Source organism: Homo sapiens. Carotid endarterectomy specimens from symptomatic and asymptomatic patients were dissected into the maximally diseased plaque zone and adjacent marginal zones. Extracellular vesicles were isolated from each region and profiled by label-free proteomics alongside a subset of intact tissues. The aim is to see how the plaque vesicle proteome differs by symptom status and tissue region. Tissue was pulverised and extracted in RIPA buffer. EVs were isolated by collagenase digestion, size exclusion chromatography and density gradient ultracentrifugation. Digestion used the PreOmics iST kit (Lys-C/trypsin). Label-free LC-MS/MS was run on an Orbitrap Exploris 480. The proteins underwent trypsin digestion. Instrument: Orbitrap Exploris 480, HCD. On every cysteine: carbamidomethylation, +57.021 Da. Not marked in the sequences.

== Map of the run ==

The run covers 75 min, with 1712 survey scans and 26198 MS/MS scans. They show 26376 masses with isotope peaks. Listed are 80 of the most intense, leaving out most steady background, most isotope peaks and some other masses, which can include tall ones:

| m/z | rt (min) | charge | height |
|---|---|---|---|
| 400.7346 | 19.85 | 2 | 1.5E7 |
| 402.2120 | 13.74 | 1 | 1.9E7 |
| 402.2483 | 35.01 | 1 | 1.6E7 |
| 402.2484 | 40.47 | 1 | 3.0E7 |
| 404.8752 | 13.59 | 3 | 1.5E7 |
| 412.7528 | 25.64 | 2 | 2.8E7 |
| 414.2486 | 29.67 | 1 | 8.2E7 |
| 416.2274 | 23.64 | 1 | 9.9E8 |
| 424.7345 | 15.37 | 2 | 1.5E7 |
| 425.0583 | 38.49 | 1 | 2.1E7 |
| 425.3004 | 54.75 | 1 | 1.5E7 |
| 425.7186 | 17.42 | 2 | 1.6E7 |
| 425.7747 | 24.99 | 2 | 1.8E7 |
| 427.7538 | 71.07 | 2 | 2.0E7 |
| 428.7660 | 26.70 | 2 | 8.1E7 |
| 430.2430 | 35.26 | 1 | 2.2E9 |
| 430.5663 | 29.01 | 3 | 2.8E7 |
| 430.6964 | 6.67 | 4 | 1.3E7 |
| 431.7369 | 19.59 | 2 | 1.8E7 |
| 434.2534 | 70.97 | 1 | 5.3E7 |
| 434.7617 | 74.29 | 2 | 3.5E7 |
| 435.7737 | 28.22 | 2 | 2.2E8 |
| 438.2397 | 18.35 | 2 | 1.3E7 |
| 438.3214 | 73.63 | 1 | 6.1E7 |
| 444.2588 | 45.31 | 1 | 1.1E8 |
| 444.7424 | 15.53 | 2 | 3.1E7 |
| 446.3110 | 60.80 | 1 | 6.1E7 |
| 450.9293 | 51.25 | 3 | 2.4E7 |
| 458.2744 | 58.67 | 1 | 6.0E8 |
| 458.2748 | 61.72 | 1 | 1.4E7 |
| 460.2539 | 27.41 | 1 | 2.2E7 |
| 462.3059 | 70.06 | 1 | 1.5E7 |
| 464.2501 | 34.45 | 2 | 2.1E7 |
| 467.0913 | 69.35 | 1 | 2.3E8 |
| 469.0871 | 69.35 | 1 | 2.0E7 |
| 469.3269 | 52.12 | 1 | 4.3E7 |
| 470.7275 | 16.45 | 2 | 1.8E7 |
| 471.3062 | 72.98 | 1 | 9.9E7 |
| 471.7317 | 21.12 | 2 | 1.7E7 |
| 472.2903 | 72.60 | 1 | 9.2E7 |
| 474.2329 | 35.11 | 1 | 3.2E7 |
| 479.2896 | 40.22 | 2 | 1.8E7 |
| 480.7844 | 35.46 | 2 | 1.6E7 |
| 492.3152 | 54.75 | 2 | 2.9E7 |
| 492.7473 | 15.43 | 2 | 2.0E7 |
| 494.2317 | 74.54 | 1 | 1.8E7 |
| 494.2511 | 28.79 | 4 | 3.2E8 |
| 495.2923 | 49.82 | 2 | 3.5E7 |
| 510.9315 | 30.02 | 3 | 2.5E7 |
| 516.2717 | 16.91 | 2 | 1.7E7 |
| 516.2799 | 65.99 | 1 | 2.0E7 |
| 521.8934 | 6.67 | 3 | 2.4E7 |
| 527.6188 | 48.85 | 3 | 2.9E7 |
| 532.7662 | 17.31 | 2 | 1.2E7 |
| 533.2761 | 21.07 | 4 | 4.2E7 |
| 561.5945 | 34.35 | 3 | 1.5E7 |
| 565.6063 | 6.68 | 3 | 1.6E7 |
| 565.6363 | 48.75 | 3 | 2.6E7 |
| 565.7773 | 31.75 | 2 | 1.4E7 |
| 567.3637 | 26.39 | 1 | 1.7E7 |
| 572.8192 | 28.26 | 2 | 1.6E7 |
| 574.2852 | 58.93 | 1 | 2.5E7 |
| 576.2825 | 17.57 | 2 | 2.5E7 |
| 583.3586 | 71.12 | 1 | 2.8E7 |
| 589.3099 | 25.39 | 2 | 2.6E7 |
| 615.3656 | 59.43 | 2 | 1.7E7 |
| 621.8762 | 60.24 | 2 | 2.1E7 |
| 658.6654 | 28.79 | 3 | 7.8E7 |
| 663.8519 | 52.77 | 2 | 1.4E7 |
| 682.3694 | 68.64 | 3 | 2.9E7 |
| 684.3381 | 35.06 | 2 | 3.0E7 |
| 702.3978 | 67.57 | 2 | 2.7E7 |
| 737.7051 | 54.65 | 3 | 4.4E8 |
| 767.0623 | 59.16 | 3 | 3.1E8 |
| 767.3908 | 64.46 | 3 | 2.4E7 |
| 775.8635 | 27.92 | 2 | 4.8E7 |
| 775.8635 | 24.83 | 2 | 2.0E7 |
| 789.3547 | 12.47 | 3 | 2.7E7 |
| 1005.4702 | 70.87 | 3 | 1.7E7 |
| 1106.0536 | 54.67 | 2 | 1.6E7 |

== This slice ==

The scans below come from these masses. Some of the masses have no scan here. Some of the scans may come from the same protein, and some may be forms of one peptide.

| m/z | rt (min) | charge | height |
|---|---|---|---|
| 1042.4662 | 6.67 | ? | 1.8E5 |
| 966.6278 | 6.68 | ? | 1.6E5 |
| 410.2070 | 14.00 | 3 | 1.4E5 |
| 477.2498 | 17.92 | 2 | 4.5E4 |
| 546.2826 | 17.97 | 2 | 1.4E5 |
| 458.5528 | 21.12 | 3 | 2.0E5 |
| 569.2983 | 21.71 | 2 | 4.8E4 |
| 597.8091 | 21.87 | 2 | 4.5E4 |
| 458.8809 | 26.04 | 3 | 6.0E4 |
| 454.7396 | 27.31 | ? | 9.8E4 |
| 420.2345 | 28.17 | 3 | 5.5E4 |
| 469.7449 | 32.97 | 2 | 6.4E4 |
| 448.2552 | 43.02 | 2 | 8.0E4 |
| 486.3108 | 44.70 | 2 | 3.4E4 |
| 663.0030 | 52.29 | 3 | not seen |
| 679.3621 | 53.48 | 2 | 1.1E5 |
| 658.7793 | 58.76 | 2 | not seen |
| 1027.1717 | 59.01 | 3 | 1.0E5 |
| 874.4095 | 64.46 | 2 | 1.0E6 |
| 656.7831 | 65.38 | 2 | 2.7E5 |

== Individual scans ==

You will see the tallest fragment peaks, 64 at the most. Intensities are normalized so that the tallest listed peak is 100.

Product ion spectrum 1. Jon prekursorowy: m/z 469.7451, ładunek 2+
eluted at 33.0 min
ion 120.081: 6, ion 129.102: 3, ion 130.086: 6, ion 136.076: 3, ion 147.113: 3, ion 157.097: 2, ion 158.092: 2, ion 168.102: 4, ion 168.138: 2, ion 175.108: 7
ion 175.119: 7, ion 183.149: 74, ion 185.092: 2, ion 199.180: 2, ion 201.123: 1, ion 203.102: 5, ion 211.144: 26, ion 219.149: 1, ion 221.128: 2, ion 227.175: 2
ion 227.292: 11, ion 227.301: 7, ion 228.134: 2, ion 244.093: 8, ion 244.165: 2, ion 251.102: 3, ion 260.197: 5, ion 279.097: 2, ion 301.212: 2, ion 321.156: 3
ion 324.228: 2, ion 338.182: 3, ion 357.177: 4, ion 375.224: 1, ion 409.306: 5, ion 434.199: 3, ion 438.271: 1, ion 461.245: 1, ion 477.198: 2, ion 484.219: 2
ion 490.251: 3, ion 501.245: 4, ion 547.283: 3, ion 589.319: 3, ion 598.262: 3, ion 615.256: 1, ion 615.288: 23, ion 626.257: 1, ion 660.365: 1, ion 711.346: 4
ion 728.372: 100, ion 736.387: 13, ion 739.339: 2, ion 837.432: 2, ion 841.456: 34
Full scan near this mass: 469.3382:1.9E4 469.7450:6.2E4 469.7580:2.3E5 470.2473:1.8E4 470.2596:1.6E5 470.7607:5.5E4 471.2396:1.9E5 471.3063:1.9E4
Proposed peptide: TTFVDDIK
Confidence in the match: 0.90
From: Complement component C9 (C9, P02748)
Ions assigned: 120.08 immonium F, 129.10 y1-H2O, 130.09 y1-NH3, 147.11 y1, 175.11 a2, 185.09 b2-H2O, 203.10 b2, 260.20 y2, 375.22 y3, 490.25 y4, 589.32 y5, 736.39 y6, 837.43 y7

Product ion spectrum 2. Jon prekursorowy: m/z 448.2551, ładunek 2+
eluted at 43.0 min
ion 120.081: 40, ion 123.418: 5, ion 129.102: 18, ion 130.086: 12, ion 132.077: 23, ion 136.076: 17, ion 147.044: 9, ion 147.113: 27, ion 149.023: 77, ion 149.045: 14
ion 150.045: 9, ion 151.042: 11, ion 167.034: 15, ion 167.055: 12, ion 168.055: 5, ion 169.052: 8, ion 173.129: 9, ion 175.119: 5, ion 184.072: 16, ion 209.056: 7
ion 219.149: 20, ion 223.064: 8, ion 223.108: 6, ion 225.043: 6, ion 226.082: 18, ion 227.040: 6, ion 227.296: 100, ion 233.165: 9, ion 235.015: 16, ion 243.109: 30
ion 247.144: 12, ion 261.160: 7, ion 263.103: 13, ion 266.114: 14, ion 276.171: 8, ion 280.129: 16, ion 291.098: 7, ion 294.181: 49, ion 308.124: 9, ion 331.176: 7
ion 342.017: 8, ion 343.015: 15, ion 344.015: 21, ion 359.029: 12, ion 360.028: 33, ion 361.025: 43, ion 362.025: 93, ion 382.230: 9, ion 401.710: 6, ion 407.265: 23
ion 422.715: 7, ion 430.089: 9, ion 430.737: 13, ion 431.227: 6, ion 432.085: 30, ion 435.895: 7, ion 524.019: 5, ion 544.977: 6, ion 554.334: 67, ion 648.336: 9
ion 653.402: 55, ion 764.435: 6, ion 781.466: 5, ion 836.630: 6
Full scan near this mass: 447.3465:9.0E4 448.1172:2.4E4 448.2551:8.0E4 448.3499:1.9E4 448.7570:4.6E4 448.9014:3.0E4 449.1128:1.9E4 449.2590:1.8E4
Proposed peptide: NQVFLFK
Confidence in the match: 0.99
From: Macrophage metalloelastase (MMP12, P39900)
Ions assigned: 120.08 immonium F, 129.10 y1-H2O, 130.09 y1-NH3, 147.11 y1, 226.08 b2-NH3, 243.11 b2, 276.17 y2-H2O, 294.18 y2, 407.27 y3, 554.33 y4, 653.40 y5, 764.44 y6-NH3, 781.47 y6

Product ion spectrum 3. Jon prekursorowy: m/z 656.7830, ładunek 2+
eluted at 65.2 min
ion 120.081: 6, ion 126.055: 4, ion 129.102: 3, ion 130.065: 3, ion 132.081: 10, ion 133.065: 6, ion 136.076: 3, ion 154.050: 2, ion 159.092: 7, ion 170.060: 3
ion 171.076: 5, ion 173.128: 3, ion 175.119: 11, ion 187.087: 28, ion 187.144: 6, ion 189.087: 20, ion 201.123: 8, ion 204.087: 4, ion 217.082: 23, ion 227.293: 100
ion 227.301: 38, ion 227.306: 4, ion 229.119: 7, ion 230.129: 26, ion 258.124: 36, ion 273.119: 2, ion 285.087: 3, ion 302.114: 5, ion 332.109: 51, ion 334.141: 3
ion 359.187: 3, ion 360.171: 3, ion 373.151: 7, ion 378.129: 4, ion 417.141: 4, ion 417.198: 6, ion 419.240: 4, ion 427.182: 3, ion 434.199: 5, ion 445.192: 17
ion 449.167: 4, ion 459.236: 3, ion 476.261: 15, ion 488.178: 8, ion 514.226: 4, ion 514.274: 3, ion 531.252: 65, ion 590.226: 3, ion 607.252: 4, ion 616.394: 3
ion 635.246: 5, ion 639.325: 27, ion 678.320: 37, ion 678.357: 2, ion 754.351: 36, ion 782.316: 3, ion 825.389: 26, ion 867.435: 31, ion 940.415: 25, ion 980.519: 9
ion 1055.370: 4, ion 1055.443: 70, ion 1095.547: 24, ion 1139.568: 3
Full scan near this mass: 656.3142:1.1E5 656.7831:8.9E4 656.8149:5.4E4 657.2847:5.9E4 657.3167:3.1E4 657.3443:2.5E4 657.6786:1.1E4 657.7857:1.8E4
Proposed peptide: AWDDFFPGSDR
Confidence in the match: 0.99
From: PRA1 family protein 3 (ARL6IP5, O75915)
Ions assigned: 120.08 immonium F, 159.09 immonium W, 175.12 y1, 230.13 a2, 258.12 b2, 273.12 y2-NH3, 373.15 b3, 378.13 internal-DDF, 417.14 internal-WDD, 434.20 y4, 488.18 b4, 514.23 y5-NH3, 531.25 y5, 607.25 a5, 635.25 b5, 678.32 y6, 782.32 b6, 825.39 y7, 940.42 y8, 1055.44 y9
Probable second peptide in the scan: SEDLLDYGPFR, charge 2, m/z 656.31; its peaks: 217.08 b2, 332.11 b3, 419.24 y3, 445.19 b4, 476.26 y4, 639.33 y5, 754.35 y6, 867.44 y7, 980.52 y8, 1095.55 y9

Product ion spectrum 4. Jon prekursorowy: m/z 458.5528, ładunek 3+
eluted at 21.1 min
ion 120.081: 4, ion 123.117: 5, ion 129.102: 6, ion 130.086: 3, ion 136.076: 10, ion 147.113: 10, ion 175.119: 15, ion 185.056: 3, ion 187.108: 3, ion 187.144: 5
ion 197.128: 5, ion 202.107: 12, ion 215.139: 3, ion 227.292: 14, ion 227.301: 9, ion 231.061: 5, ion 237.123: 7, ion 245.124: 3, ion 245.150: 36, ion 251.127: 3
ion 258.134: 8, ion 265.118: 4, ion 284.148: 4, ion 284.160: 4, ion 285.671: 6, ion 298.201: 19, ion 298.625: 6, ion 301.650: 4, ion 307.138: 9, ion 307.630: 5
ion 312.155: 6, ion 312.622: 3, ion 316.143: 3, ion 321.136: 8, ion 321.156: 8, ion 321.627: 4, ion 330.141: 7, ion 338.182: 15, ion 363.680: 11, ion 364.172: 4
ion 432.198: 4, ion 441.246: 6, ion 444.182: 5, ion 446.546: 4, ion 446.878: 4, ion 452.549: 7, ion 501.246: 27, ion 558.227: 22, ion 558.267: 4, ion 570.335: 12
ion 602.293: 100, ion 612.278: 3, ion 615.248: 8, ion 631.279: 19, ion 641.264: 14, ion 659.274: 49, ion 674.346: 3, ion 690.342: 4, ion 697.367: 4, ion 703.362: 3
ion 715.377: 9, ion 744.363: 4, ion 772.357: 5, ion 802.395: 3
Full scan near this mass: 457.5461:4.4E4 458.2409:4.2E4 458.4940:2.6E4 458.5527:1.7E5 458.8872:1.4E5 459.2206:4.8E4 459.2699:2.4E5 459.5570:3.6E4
Proposed peptide: DRDGNTLTYYR
Confidence in the match: 0.99
From: Complement component C9 (C9, P02748)
Ions assigned: 136.08 immonium Y, 175.12 y1, 187.14 internal-TL-CO, 197.13 internal-TL-H2O, 215.14 internal-TL, 237.12 internal-TY-CO, 251.13 y3^2, 265.12 internal-TY, 301.65 y4^2, 321.14 b6-H2O^2, 321.16 y2-NH3, 321.63 b6-NH3^2, 330.14 b6^2, 338.18 y2, 444.18 b4, 452.55 prec-H2O^3, 501.25 y3, 558.23 b5, 602.29 y4, 631.28 a6, 641.26 b6-H2O, 659.27 b6, 697.37 y5-H2O, 715.38 y5, 744.36 a7, 772.36 b7

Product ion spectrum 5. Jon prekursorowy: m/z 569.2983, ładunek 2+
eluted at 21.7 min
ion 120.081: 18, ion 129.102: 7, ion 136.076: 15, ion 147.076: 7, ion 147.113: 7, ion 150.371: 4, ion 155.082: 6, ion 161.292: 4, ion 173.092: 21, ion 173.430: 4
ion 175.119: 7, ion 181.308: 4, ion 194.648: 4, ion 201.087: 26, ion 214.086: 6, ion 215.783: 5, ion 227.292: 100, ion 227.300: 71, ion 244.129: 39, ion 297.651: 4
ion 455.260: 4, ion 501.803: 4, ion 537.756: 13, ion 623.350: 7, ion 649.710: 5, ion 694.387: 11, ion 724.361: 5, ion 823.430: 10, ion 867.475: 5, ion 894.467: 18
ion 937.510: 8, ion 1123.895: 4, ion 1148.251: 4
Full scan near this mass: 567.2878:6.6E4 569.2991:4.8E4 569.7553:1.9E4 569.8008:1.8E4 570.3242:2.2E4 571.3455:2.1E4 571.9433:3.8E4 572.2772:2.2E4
Proposed peptide: AEATTLHVAPQ
Confidence in the match: 0.99
From: Complement component C8 gamma chain (C8G, P07360)
Ions assigned: 147.08 y1, 173.09 a2, 201.09 b2, 244.13 y2, 724.36 b7, 823.43 b8, 894.47 b9, 937.51 y9

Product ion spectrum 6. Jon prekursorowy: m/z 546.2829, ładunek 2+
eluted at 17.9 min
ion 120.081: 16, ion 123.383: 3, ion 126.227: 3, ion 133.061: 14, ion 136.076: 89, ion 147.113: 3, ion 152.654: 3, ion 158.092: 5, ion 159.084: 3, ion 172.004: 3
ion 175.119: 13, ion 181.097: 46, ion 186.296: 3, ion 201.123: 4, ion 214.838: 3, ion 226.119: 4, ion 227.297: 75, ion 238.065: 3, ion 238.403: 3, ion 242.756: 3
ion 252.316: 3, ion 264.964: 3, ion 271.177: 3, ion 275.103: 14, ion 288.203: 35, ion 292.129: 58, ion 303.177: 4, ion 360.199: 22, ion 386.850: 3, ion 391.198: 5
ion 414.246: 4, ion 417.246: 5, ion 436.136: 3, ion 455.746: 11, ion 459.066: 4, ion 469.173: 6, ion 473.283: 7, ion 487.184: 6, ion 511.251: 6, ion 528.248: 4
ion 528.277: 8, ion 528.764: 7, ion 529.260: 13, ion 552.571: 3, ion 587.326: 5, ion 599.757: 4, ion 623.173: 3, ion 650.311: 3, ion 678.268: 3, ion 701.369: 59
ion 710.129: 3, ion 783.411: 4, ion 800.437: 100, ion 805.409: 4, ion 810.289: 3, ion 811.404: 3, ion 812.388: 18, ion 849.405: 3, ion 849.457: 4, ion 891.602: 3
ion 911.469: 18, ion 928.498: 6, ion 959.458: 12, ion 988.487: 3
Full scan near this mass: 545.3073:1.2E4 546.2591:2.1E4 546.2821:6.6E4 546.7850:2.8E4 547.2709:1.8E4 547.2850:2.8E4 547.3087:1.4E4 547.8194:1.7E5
Proposed peptide: YQVNNLGQR
Confidence in the match: 0.99
From: Integrin alpha-X (ITGAX, P20702)
Ions assigned: 136.08 immonium Y, 158.09 y1-NH3, 175.12 y1, 275.10 b2-NH3, 292.13 b2, 303.18 y2, 360.20 y3, 391.20 b3, 473.28 y4, 587.33 y5, 701.37 y6, 783.41 y7-NH3, 800.44 y7, 911.47 y8-NH3, 928.50 y8

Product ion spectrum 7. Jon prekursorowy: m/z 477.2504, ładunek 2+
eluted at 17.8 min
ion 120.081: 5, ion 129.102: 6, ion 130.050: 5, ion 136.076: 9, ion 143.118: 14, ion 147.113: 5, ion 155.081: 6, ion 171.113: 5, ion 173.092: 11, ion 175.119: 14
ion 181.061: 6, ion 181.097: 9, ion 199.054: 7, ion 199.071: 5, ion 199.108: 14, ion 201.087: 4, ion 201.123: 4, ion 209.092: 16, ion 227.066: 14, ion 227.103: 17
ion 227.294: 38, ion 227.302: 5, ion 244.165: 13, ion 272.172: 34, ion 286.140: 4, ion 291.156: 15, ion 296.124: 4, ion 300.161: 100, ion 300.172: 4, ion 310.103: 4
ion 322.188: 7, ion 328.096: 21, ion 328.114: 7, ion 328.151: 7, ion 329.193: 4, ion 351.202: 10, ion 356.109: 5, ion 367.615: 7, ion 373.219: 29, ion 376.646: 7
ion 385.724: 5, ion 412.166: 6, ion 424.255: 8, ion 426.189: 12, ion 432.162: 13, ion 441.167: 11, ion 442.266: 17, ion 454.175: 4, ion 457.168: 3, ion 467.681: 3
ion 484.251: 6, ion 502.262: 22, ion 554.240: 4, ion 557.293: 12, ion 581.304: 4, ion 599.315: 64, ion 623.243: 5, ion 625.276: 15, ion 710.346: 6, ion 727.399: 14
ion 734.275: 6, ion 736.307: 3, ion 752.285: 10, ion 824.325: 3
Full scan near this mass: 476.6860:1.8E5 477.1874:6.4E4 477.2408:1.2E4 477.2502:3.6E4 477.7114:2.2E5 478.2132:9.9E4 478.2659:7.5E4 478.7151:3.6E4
Proposed peptide: EPGLDPTPK
Confidence in the match: 0.99
From: Integrin alpha-11 (ITGA11, Q9UKX5)
Ions assigned: 129.10 y1-H2O, 147.11 y1, 199.11 a2, 209.09 b2-H2O, 227.10 b2, 244.17 y2, 424.26 y4-H2O, 442.27 y4, 557.29 y5, 727.40 y7

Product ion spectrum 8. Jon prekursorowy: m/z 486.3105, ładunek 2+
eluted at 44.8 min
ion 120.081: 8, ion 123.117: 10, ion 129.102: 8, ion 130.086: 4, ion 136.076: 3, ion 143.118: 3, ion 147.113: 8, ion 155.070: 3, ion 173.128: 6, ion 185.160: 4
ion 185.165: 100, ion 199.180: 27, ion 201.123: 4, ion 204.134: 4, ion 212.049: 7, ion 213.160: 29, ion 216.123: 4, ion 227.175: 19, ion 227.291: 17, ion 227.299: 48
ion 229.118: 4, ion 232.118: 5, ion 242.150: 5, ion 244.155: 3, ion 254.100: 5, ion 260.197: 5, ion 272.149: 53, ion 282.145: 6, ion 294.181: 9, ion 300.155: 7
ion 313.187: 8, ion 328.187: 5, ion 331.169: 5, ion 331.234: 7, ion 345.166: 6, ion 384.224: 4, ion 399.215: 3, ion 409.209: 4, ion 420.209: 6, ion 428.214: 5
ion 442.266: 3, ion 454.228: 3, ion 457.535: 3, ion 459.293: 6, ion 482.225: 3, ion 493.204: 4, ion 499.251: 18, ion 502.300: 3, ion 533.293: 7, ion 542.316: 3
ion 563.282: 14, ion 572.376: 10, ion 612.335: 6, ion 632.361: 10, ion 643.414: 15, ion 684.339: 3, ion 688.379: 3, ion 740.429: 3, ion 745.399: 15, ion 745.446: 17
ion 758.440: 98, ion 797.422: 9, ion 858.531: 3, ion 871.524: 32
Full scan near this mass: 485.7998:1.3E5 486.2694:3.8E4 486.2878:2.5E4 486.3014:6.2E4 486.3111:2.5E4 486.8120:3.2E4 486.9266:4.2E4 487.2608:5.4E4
Proposed peptide: ILIVITDGK
Confidence in the match: 0.90
From: Integrin alpha-X (ITGAX, P20702)
Ions assigned: 129.10 y1-H2O, 130.09 y1-NH3, 147.11 y1, 199.18 a2, 204.13 y2, 227.18 b2, 420.21 y4, 533.29 y5, 632.36 y6, 745.45 y7, 858.53 y8

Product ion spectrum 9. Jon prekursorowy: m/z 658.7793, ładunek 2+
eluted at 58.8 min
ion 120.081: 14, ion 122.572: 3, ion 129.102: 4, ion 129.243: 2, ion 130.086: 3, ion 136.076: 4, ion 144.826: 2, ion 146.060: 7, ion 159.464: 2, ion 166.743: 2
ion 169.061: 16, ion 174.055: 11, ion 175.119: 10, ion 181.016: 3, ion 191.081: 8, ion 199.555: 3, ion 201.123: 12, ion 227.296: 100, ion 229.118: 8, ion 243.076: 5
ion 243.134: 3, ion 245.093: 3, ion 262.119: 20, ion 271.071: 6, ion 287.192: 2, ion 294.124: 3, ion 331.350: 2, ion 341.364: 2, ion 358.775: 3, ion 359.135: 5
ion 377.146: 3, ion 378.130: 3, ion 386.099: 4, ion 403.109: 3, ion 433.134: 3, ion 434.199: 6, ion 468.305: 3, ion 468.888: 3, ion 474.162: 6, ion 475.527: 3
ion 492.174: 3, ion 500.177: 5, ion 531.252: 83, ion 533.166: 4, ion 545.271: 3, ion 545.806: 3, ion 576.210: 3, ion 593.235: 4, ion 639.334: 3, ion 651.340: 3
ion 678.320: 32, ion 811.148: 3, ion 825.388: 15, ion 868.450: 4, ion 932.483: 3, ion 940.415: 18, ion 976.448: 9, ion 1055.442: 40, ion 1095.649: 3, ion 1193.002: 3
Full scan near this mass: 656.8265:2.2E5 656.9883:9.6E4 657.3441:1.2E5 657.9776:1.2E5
Relative to scan 3, the neutral mass is about 3.99 Da heavier. Shared peaks include that scan's y1, y4, y5, y6, y7, y8 and y9. Moved by the same mass: that scan's b2 to 262.12, b3 to 377.15, b4 to 492.17.
Proposed peptide: AW[Trp->Kynurenin]DDFFPGSDR
Confidence in the match: 0.85
Next best: none of these 0.15
From: PRA1 family protein 3 (ARL6IP5, O75915)
Ions assigned: 120.08 immonium F, 175.12 y1, 262.12 b2, 359.14 b3-H2O, 377.15 b3, 378.13 internal-DDF, 434.20 y4, 474.16 b4-H2O, 492.17 b4, 531.25 y5, 678.32 y6, 825.39 y7, 940.42 y8, 1055.44 y9

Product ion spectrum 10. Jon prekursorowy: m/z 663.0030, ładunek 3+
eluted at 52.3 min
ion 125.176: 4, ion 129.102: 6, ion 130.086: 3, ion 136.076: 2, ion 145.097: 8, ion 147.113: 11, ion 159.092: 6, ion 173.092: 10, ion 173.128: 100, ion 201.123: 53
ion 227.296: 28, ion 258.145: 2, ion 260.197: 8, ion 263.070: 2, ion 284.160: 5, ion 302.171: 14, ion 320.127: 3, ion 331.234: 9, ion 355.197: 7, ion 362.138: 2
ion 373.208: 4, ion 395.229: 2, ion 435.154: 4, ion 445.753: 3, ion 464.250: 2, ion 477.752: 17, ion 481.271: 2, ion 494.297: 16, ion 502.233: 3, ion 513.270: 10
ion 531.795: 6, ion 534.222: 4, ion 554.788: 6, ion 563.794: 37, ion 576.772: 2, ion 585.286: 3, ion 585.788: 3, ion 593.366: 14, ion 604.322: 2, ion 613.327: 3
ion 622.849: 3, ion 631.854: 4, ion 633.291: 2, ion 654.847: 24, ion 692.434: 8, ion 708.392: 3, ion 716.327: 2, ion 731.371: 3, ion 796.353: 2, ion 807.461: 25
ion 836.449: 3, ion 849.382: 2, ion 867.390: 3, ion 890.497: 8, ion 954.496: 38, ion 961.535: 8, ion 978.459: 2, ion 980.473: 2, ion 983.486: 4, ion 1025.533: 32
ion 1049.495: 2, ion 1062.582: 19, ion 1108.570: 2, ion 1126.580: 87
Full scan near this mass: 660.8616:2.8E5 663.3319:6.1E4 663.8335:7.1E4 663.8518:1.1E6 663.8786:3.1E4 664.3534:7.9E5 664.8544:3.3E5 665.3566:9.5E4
Proposed peptide: YEVHPYGTLPVGPGPEFK
Confidence in the match: 0.60
Next best: none of these 0.40
From: Integrin alpha-10 (ITGA10, O75578), if the peptide is right
Ions assigned: 129.10 y1-H2O, 130.09 y1-NH3, 136.08 immonium Y, 147.11 y1, 464.25 y9^2, 731.37 y7
Probable second peptide in the scan: TVTAM[Oxidation]DVVYALK, charge 2, m/z 663.85; its peaks: 201.12 b2, 260.20 y2, 302.17 b3, 331.23 y3, 373.21 b4, 494.30 y4, 593.37 y5, 692.43 y6, 807.46 y7, 954.50 y8, 1025.53 y9, 1126.58 y10

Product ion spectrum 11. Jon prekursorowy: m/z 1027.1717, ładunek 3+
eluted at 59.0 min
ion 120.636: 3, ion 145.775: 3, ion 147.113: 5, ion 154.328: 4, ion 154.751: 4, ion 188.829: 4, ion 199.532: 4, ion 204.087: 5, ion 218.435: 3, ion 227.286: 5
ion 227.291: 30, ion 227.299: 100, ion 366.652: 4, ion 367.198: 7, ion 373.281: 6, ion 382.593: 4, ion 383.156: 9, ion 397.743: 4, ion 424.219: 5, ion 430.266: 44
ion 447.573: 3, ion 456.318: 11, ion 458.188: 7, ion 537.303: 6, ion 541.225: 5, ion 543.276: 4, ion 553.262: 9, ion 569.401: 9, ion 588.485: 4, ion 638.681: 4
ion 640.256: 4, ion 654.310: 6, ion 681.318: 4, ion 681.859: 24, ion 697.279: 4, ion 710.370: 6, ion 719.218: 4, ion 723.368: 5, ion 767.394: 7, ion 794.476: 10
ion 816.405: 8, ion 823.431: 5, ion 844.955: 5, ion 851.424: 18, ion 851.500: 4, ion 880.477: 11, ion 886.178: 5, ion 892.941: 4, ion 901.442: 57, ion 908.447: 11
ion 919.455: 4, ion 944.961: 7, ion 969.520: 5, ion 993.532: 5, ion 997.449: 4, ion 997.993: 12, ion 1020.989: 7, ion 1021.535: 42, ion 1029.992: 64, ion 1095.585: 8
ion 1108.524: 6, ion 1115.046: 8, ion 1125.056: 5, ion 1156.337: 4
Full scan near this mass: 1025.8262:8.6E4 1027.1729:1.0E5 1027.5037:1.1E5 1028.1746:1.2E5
Proposed peptide: GIP[Oxidation]GPVGEQGLP[Oxidation]GSP[Oxidation]GPDGPP[Oxidation]GP[Oxidation]MGPPGLP[Oxidation]GLK
Confidence in the match: 0.25
Next best: GIP[Oxidation]GPVGEQGLP[Oxidation]GSP[Oxidation]GPDGP[Oxidation]PGPM[Oxidation]GPPGLP[Oxidation]GLK 0.15; none of these 0.60
Same sequence; the site is what is uncertain.
From: Collagen alpha-1(V) chain (COL5A1, P20908), if the peptide is right
Ions assigned for the first candidate: 147.11 y1, 367.20 internal-P[Oxidation]GPV, 383.16 internal-P[Oxidation]GPD, 397.74 y8^2, 424.22 internal-P[Oxidation]GPVG, 430.27 y4, 537.30 b6, 553.26 internal-P[Oxidation]GPVGE, 681.86 y14^2, 710.37 y15^2, 723.37 b8, 794.48 y8, 816.41 y17^2, 823.43 a9, 851.42 b9, 851.50 y9, 901.44 y19^2, 908.45 b10, 944.96 y20^2, 993.53 a11, 1020.99 y22-H2O^2, 1021.54 b11, 1029.99 y22^2, 1095.59 y11, 1115.05 y24^2

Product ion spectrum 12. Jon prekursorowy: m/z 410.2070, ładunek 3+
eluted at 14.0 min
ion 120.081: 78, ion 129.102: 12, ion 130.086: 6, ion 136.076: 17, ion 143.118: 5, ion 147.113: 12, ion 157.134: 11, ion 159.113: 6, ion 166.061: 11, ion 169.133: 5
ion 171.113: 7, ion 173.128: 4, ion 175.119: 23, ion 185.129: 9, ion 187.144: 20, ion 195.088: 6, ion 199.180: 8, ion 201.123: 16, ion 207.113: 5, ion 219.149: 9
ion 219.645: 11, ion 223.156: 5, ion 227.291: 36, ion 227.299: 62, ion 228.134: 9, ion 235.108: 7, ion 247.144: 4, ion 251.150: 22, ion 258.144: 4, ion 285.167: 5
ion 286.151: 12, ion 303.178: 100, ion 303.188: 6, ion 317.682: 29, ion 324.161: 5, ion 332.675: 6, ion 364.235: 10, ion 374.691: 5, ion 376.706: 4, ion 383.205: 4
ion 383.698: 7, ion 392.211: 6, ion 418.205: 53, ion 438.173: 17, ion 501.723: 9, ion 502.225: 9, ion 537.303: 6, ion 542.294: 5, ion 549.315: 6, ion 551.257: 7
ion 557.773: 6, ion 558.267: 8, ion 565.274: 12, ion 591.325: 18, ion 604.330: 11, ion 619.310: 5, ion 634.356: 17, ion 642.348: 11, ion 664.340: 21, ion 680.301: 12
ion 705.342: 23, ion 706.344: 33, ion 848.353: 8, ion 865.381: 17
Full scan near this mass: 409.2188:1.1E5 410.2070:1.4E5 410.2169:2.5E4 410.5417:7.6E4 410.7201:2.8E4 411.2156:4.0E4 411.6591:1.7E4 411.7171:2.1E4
Proposed peptide: IIHGQDFDQR
Confidence in the match: 0.99
From: Guanine nucleotide-binding protein subunit alpha-13 (GNA13, Q14344)
Ions assigned: 120.08 immonium F, 175.12 y1, 195.09 internal-HG, 199.18 a2, 223.16 internal-IH-CO, 251.15 internal-IH, 285.17 y2-H2O, 286.15 y2-NH3, 303.18 y2, 324.16 b6-NH3^2, 332.68 b6^2, 364.24 b3, 418.21 y3, 438.17 internal-HGQD, 501.72 y8^2, 502.23 y8^2 iso1, 549.32 b5, 558.27 y9^2, 565.27 y4, 664.34 b6, 680.30 y5, 848.35 y7-NH3, 865.38 y7

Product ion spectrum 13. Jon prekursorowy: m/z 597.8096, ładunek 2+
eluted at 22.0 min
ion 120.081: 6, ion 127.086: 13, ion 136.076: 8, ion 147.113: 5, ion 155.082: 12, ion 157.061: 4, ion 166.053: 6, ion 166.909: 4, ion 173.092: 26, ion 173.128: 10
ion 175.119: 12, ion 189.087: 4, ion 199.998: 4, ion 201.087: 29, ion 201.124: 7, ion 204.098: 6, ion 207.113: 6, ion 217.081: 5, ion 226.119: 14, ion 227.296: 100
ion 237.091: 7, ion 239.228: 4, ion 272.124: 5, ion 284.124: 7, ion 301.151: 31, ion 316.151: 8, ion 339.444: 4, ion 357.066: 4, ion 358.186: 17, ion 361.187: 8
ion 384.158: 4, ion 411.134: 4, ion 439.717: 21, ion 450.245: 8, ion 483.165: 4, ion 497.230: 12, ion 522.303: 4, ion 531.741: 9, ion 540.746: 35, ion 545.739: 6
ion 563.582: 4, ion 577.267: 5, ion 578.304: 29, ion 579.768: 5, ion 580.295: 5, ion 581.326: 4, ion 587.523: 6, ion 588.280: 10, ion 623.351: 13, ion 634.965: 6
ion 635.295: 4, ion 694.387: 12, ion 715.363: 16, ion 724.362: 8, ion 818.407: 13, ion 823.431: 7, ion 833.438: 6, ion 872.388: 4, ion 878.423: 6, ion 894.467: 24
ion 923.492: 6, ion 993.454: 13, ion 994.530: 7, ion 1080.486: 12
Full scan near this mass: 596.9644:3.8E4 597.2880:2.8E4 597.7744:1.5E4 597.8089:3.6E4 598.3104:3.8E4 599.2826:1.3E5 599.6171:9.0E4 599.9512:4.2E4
Compared with scan 5, this peptide measures about 57.02 Da heavier. The peaks in common include that scan's b2, b7, b8 and b9. Shifted by that mass: that scan's y1 to 204.10 (y2 here), y2 to 301.15 (y3 here), y9 to 994.53 (y10 here).
Proposed peptide: AEATTLHVAPQG
Confidence in the match: 0.99
From: Complement component C8 gamma chain (C8G, P07360)
Ions assigned: 173.09 a2, 201.09 b2, 204.10 y2, 272.12 b3, 284.12 y3-NH3, 301.15 y3, 724.36 b7, 823.43 b8, 894.47 b9, 923.49 y9, 994.53 y10

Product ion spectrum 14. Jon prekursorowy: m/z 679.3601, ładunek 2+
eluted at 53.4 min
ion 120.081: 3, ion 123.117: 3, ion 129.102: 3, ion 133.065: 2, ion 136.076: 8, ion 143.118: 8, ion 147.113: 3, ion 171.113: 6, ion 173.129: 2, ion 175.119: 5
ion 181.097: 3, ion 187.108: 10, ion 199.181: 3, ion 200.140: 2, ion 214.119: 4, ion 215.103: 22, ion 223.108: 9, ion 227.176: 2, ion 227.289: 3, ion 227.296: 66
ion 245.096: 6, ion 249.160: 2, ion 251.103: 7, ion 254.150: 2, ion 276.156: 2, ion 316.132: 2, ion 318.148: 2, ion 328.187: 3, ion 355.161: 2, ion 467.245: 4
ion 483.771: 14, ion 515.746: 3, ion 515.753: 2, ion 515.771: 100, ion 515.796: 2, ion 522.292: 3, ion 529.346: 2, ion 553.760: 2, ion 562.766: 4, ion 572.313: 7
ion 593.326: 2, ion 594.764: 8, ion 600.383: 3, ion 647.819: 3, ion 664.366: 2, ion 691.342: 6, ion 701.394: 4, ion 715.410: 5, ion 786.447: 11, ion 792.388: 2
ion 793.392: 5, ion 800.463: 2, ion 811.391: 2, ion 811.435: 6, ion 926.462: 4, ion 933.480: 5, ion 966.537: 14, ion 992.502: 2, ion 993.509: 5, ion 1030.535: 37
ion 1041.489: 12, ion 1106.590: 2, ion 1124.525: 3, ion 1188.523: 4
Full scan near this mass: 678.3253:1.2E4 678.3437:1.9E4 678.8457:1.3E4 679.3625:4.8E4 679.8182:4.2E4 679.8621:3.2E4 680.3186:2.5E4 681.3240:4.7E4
Proposed peptide: DVIPM[Oxidation]ADAAGIIR
Confidence in the match: 0.99
From: Integrin alpha-X (ITGAX, P20702)
Ions assigned: 175.12 y1, 187.11 a2, 199.18 internal-II-CO, 215.10 b2, 227.18 internal-II, 245.10 internal-PM[Oxidation], 316.13 internal-PM[Oxidation]A, 328.19 b3, 467.25 y9^2, 483.77 y10-CH4SO^2, 515.77 y10^2, 529.35 y5, 572.31 y11^2, 600.38 y6, 715.41 y7, 786.45 y8, 933.48 y9, 966.54 y10-CH4SO, 1030.54 y10
Probable second peptide in the scan: AVM[Oxidation]DDFAAFVEK, charge 2, m/z 679.82; its peaks: 147.11 y1, 171.11 b2, 276.16 y2, 318.15 b3, 522.29 y4, 593.33 y5, 664.37 y6, 811.44 y7, 926.46 y8, 1041.49 y9, 1188.52 y10

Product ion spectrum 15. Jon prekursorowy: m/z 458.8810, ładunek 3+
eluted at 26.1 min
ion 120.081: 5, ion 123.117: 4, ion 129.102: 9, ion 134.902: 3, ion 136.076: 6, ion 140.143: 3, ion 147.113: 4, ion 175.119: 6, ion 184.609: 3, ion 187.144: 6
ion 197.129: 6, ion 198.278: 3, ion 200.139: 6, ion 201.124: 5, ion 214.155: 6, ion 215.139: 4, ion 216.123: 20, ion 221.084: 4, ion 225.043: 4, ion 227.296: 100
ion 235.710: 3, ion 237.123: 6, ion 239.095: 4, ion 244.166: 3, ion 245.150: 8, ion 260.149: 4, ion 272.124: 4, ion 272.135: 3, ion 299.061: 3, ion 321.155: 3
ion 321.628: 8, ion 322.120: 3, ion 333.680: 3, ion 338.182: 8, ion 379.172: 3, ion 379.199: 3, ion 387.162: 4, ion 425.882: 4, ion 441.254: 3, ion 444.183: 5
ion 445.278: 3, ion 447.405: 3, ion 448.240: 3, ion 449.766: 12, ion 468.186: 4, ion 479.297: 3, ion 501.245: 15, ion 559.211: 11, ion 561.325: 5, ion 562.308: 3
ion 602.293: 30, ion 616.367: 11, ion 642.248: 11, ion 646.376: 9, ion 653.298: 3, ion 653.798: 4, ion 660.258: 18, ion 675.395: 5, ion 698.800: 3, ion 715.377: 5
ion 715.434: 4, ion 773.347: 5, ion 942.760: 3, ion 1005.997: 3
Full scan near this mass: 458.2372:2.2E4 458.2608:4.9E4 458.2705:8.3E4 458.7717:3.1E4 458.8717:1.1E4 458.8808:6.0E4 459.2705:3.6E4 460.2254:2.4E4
Against scan 4, the neutral mass is about 0.98 Da heavier. Shared peaks include scan 4's b4, y1, y2, y3, y4 and y5. Shifted by that mass: that scan's b5 to 559.21, b6 to 660.26, b7 to 773.35.
Proposed peptide: DRDGN[Deamidated]TLTYYR
Confidence in the match: 0.99
From: Complement component C9 (C9, P02748)
Ions assigned: 136.08 immonium Y, 175.12 y1, 272.14 b2, 321.16 y2-NH3, 321.63 b6-H2O^2, 322.12 b6-NH3^2, 338.18 y2, 387.16 b3, 444.18 b4, 501.25 y3, 559.21 b5, 602.29 y4, 642.25 b6-H2O, 660.26 b6, 715.38 y5, 773.35 b7

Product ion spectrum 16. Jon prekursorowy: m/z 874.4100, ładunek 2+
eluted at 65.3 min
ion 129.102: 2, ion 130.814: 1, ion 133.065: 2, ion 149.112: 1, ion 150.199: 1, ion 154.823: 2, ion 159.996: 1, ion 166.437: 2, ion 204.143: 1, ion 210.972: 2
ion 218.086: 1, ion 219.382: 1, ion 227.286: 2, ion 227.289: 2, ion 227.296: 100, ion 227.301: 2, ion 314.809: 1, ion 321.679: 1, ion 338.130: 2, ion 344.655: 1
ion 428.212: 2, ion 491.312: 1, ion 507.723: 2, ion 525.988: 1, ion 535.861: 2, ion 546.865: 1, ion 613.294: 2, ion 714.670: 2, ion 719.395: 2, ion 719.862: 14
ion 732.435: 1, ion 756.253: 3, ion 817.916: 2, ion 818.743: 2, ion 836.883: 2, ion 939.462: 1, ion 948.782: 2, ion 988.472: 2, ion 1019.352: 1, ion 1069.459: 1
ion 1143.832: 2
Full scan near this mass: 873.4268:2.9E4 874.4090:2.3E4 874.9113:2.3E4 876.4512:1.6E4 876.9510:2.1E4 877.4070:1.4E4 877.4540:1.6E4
Proposed peptide: unknown

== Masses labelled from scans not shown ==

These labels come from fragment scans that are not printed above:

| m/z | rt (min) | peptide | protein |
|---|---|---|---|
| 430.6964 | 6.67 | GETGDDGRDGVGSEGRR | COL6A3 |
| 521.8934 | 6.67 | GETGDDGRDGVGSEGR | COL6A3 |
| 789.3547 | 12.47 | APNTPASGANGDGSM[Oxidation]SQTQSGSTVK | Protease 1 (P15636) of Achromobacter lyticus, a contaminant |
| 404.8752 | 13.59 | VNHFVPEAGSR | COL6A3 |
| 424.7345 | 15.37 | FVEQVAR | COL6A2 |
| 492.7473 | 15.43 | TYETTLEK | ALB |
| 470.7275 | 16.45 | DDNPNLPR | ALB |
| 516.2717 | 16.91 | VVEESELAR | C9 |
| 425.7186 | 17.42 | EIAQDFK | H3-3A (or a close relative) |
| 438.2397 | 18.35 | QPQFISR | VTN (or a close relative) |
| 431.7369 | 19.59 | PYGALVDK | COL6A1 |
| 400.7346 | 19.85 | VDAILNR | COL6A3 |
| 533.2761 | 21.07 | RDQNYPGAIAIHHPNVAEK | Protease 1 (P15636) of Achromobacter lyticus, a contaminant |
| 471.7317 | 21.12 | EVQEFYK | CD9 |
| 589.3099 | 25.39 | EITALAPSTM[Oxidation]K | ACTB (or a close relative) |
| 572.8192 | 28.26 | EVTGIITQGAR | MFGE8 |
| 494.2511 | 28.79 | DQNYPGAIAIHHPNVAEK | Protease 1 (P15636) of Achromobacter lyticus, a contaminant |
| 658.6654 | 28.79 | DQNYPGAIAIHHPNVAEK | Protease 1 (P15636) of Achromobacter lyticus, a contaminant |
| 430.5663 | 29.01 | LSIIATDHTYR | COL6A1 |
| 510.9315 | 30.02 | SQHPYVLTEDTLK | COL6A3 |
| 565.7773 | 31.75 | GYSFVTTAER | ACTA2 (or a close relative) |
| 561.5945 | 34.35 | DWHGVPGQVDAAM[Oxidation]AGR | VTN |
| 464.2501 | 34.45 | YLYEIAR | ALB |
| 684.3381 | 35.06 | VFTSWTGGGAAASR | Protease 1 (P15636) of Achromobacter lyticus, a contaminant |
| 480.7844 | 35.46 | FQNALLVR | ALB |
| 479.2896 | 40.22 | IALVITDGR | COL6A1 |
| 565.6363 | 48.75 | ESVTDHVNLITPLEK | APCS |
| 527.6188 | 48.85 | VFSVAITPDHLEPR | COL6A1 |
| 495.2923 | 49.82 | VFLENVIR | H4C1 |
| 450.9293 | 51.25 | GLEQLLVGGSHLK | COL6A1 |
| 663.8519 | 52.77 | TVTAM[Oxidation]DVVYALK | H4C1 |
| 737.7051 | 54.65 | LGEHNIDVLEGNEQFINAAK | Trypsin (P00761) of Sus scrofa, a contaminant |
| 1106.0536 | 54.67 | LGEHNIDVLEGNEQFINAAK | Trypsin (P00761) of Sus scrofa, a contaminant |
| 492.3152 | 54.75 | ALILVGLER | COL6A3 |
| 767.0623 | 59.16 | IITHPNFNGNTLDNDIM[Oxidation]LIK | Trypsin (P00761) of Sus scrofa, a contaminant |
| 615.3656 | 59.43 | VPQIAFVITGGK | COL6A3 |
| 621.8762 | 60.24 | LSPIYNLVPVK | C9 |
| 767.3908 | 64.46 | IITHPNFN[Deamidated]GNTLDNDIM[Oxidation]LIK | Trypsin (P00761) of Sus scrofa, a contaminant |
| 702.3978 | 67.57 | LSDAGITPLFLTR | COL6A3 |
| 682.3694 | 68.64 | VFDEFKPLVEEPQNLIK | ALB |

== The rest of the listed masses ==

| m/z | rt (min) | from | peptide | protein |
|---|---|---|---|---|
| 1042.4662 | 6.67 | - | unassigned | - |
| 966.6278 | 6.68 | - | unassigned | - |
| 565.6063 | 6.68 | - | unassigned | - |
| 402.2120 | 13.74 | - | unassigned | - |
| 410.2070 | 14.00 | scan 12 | IIHGQDFDQR | GNA13 |
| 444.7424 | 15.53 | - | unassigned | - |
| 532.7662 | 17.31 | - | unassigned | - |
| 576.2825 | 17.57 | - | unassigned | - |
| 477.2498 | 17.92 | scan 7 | EPGLDPTPK | ITGA11 |
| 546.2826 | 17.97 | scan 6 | YQVNNLGQR | ITGAX |
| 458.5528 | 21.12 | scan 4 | DRDGNTLTYYR | C9 |
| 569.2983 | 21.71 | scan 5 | AEATTLHVAPQ | C8G |
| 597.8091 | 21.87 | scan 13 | AEATTLHVAPQG | C8G |
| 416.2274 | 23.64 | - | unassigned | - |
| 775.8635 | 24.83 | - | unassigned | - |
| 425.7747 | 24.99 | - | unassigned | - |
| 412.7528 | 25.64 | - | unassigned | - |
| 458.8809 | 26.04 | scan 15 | DRDGN[Deamidated]TLTYYR | C9 |
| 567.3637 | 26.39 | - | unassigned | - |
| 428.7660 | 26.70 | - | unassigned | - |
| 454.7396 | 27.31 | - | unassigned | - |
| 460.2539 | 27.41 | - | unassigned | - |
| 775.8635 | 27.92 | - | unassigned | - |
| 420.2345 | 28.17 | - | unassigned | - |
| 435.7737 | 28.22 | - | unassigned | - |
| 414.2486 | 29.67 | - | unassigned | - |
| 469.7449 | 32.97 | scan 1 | TTFVDDIK | C9 |
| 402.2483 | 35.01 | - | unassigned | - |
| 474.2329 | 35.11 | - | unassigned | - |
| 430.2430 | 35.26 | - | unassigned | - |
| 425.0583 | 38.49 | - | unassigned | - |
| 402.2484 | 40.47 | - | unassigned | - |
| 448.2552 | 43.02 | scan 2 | NQVFLFK | MMP12 |
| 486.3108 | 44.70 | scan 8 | ILIVITDGK | ITGAX |
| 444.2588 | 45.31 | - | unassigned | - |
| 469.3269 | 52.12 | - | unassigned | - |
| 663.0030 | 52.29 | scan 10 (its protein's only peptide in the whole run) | YEVHPYGTLPVGPGPEFK (uncertain) | ITGA10, if the peptide is right (rests on one peptide) |
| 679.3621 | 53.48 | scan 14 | DVIPM[Oxidation]ADAAGIIR | ITGAX |
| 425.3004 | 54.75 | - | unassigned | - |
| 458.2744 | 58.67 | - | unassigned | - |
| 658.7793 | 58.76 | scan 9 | AW[Trp->Kynurenin]DDFFPGSDR | ARL6IP5 |
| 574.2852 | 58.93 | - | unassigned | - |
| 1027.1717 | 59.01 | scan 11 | GIP[Oxidation]GPVGEQGLP[Oxidation]GSP[Oxidation]GPDGPP[Oxidation]GP[Oxidation]MGPPGLP[Oxidation]GLK (only a guess) | COL5A1, if the peptide is right |
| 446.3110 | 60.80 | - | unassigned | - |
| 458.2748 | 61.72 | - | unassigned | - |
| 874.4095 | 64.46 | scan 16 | unassigned | - |
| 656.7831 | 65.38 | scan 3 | AWDDFFPGSDR | ARL6IP5 |
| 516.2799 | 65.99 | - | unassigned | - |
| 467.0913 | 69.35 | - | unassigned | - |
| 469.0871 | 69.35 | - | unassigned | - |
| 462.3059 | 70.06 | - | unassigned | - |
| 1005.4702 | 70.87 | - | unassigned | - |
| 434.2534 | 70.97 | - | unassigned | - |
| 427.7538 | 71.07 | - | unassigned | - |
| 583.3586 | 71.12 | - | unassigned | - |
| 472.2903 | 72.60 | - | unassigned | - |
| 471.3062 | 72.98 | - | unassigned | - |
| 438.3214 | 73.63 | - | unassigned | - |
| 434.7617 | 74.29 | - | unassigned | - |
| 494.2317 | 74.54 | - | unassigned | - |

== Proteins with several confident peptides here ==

- Scans 1, 4 and 15: 2 peptides of Complement component C9 (C9, P02748). These scans cover residues 184-194 and 317-324 of its 559 residues.
- Scans 5 and 13: 2 peptides of Complement component C8 gamma chain (C8G, P07360). These scans cover residues 70-81 of its 202 residues.
- Scans 6, 8 and 14: 3 peptides of Integrin alpha-X (ITGAX, P20702). These scans cover residues 253-261, 271-283 and 955-963 of its 1163 residues.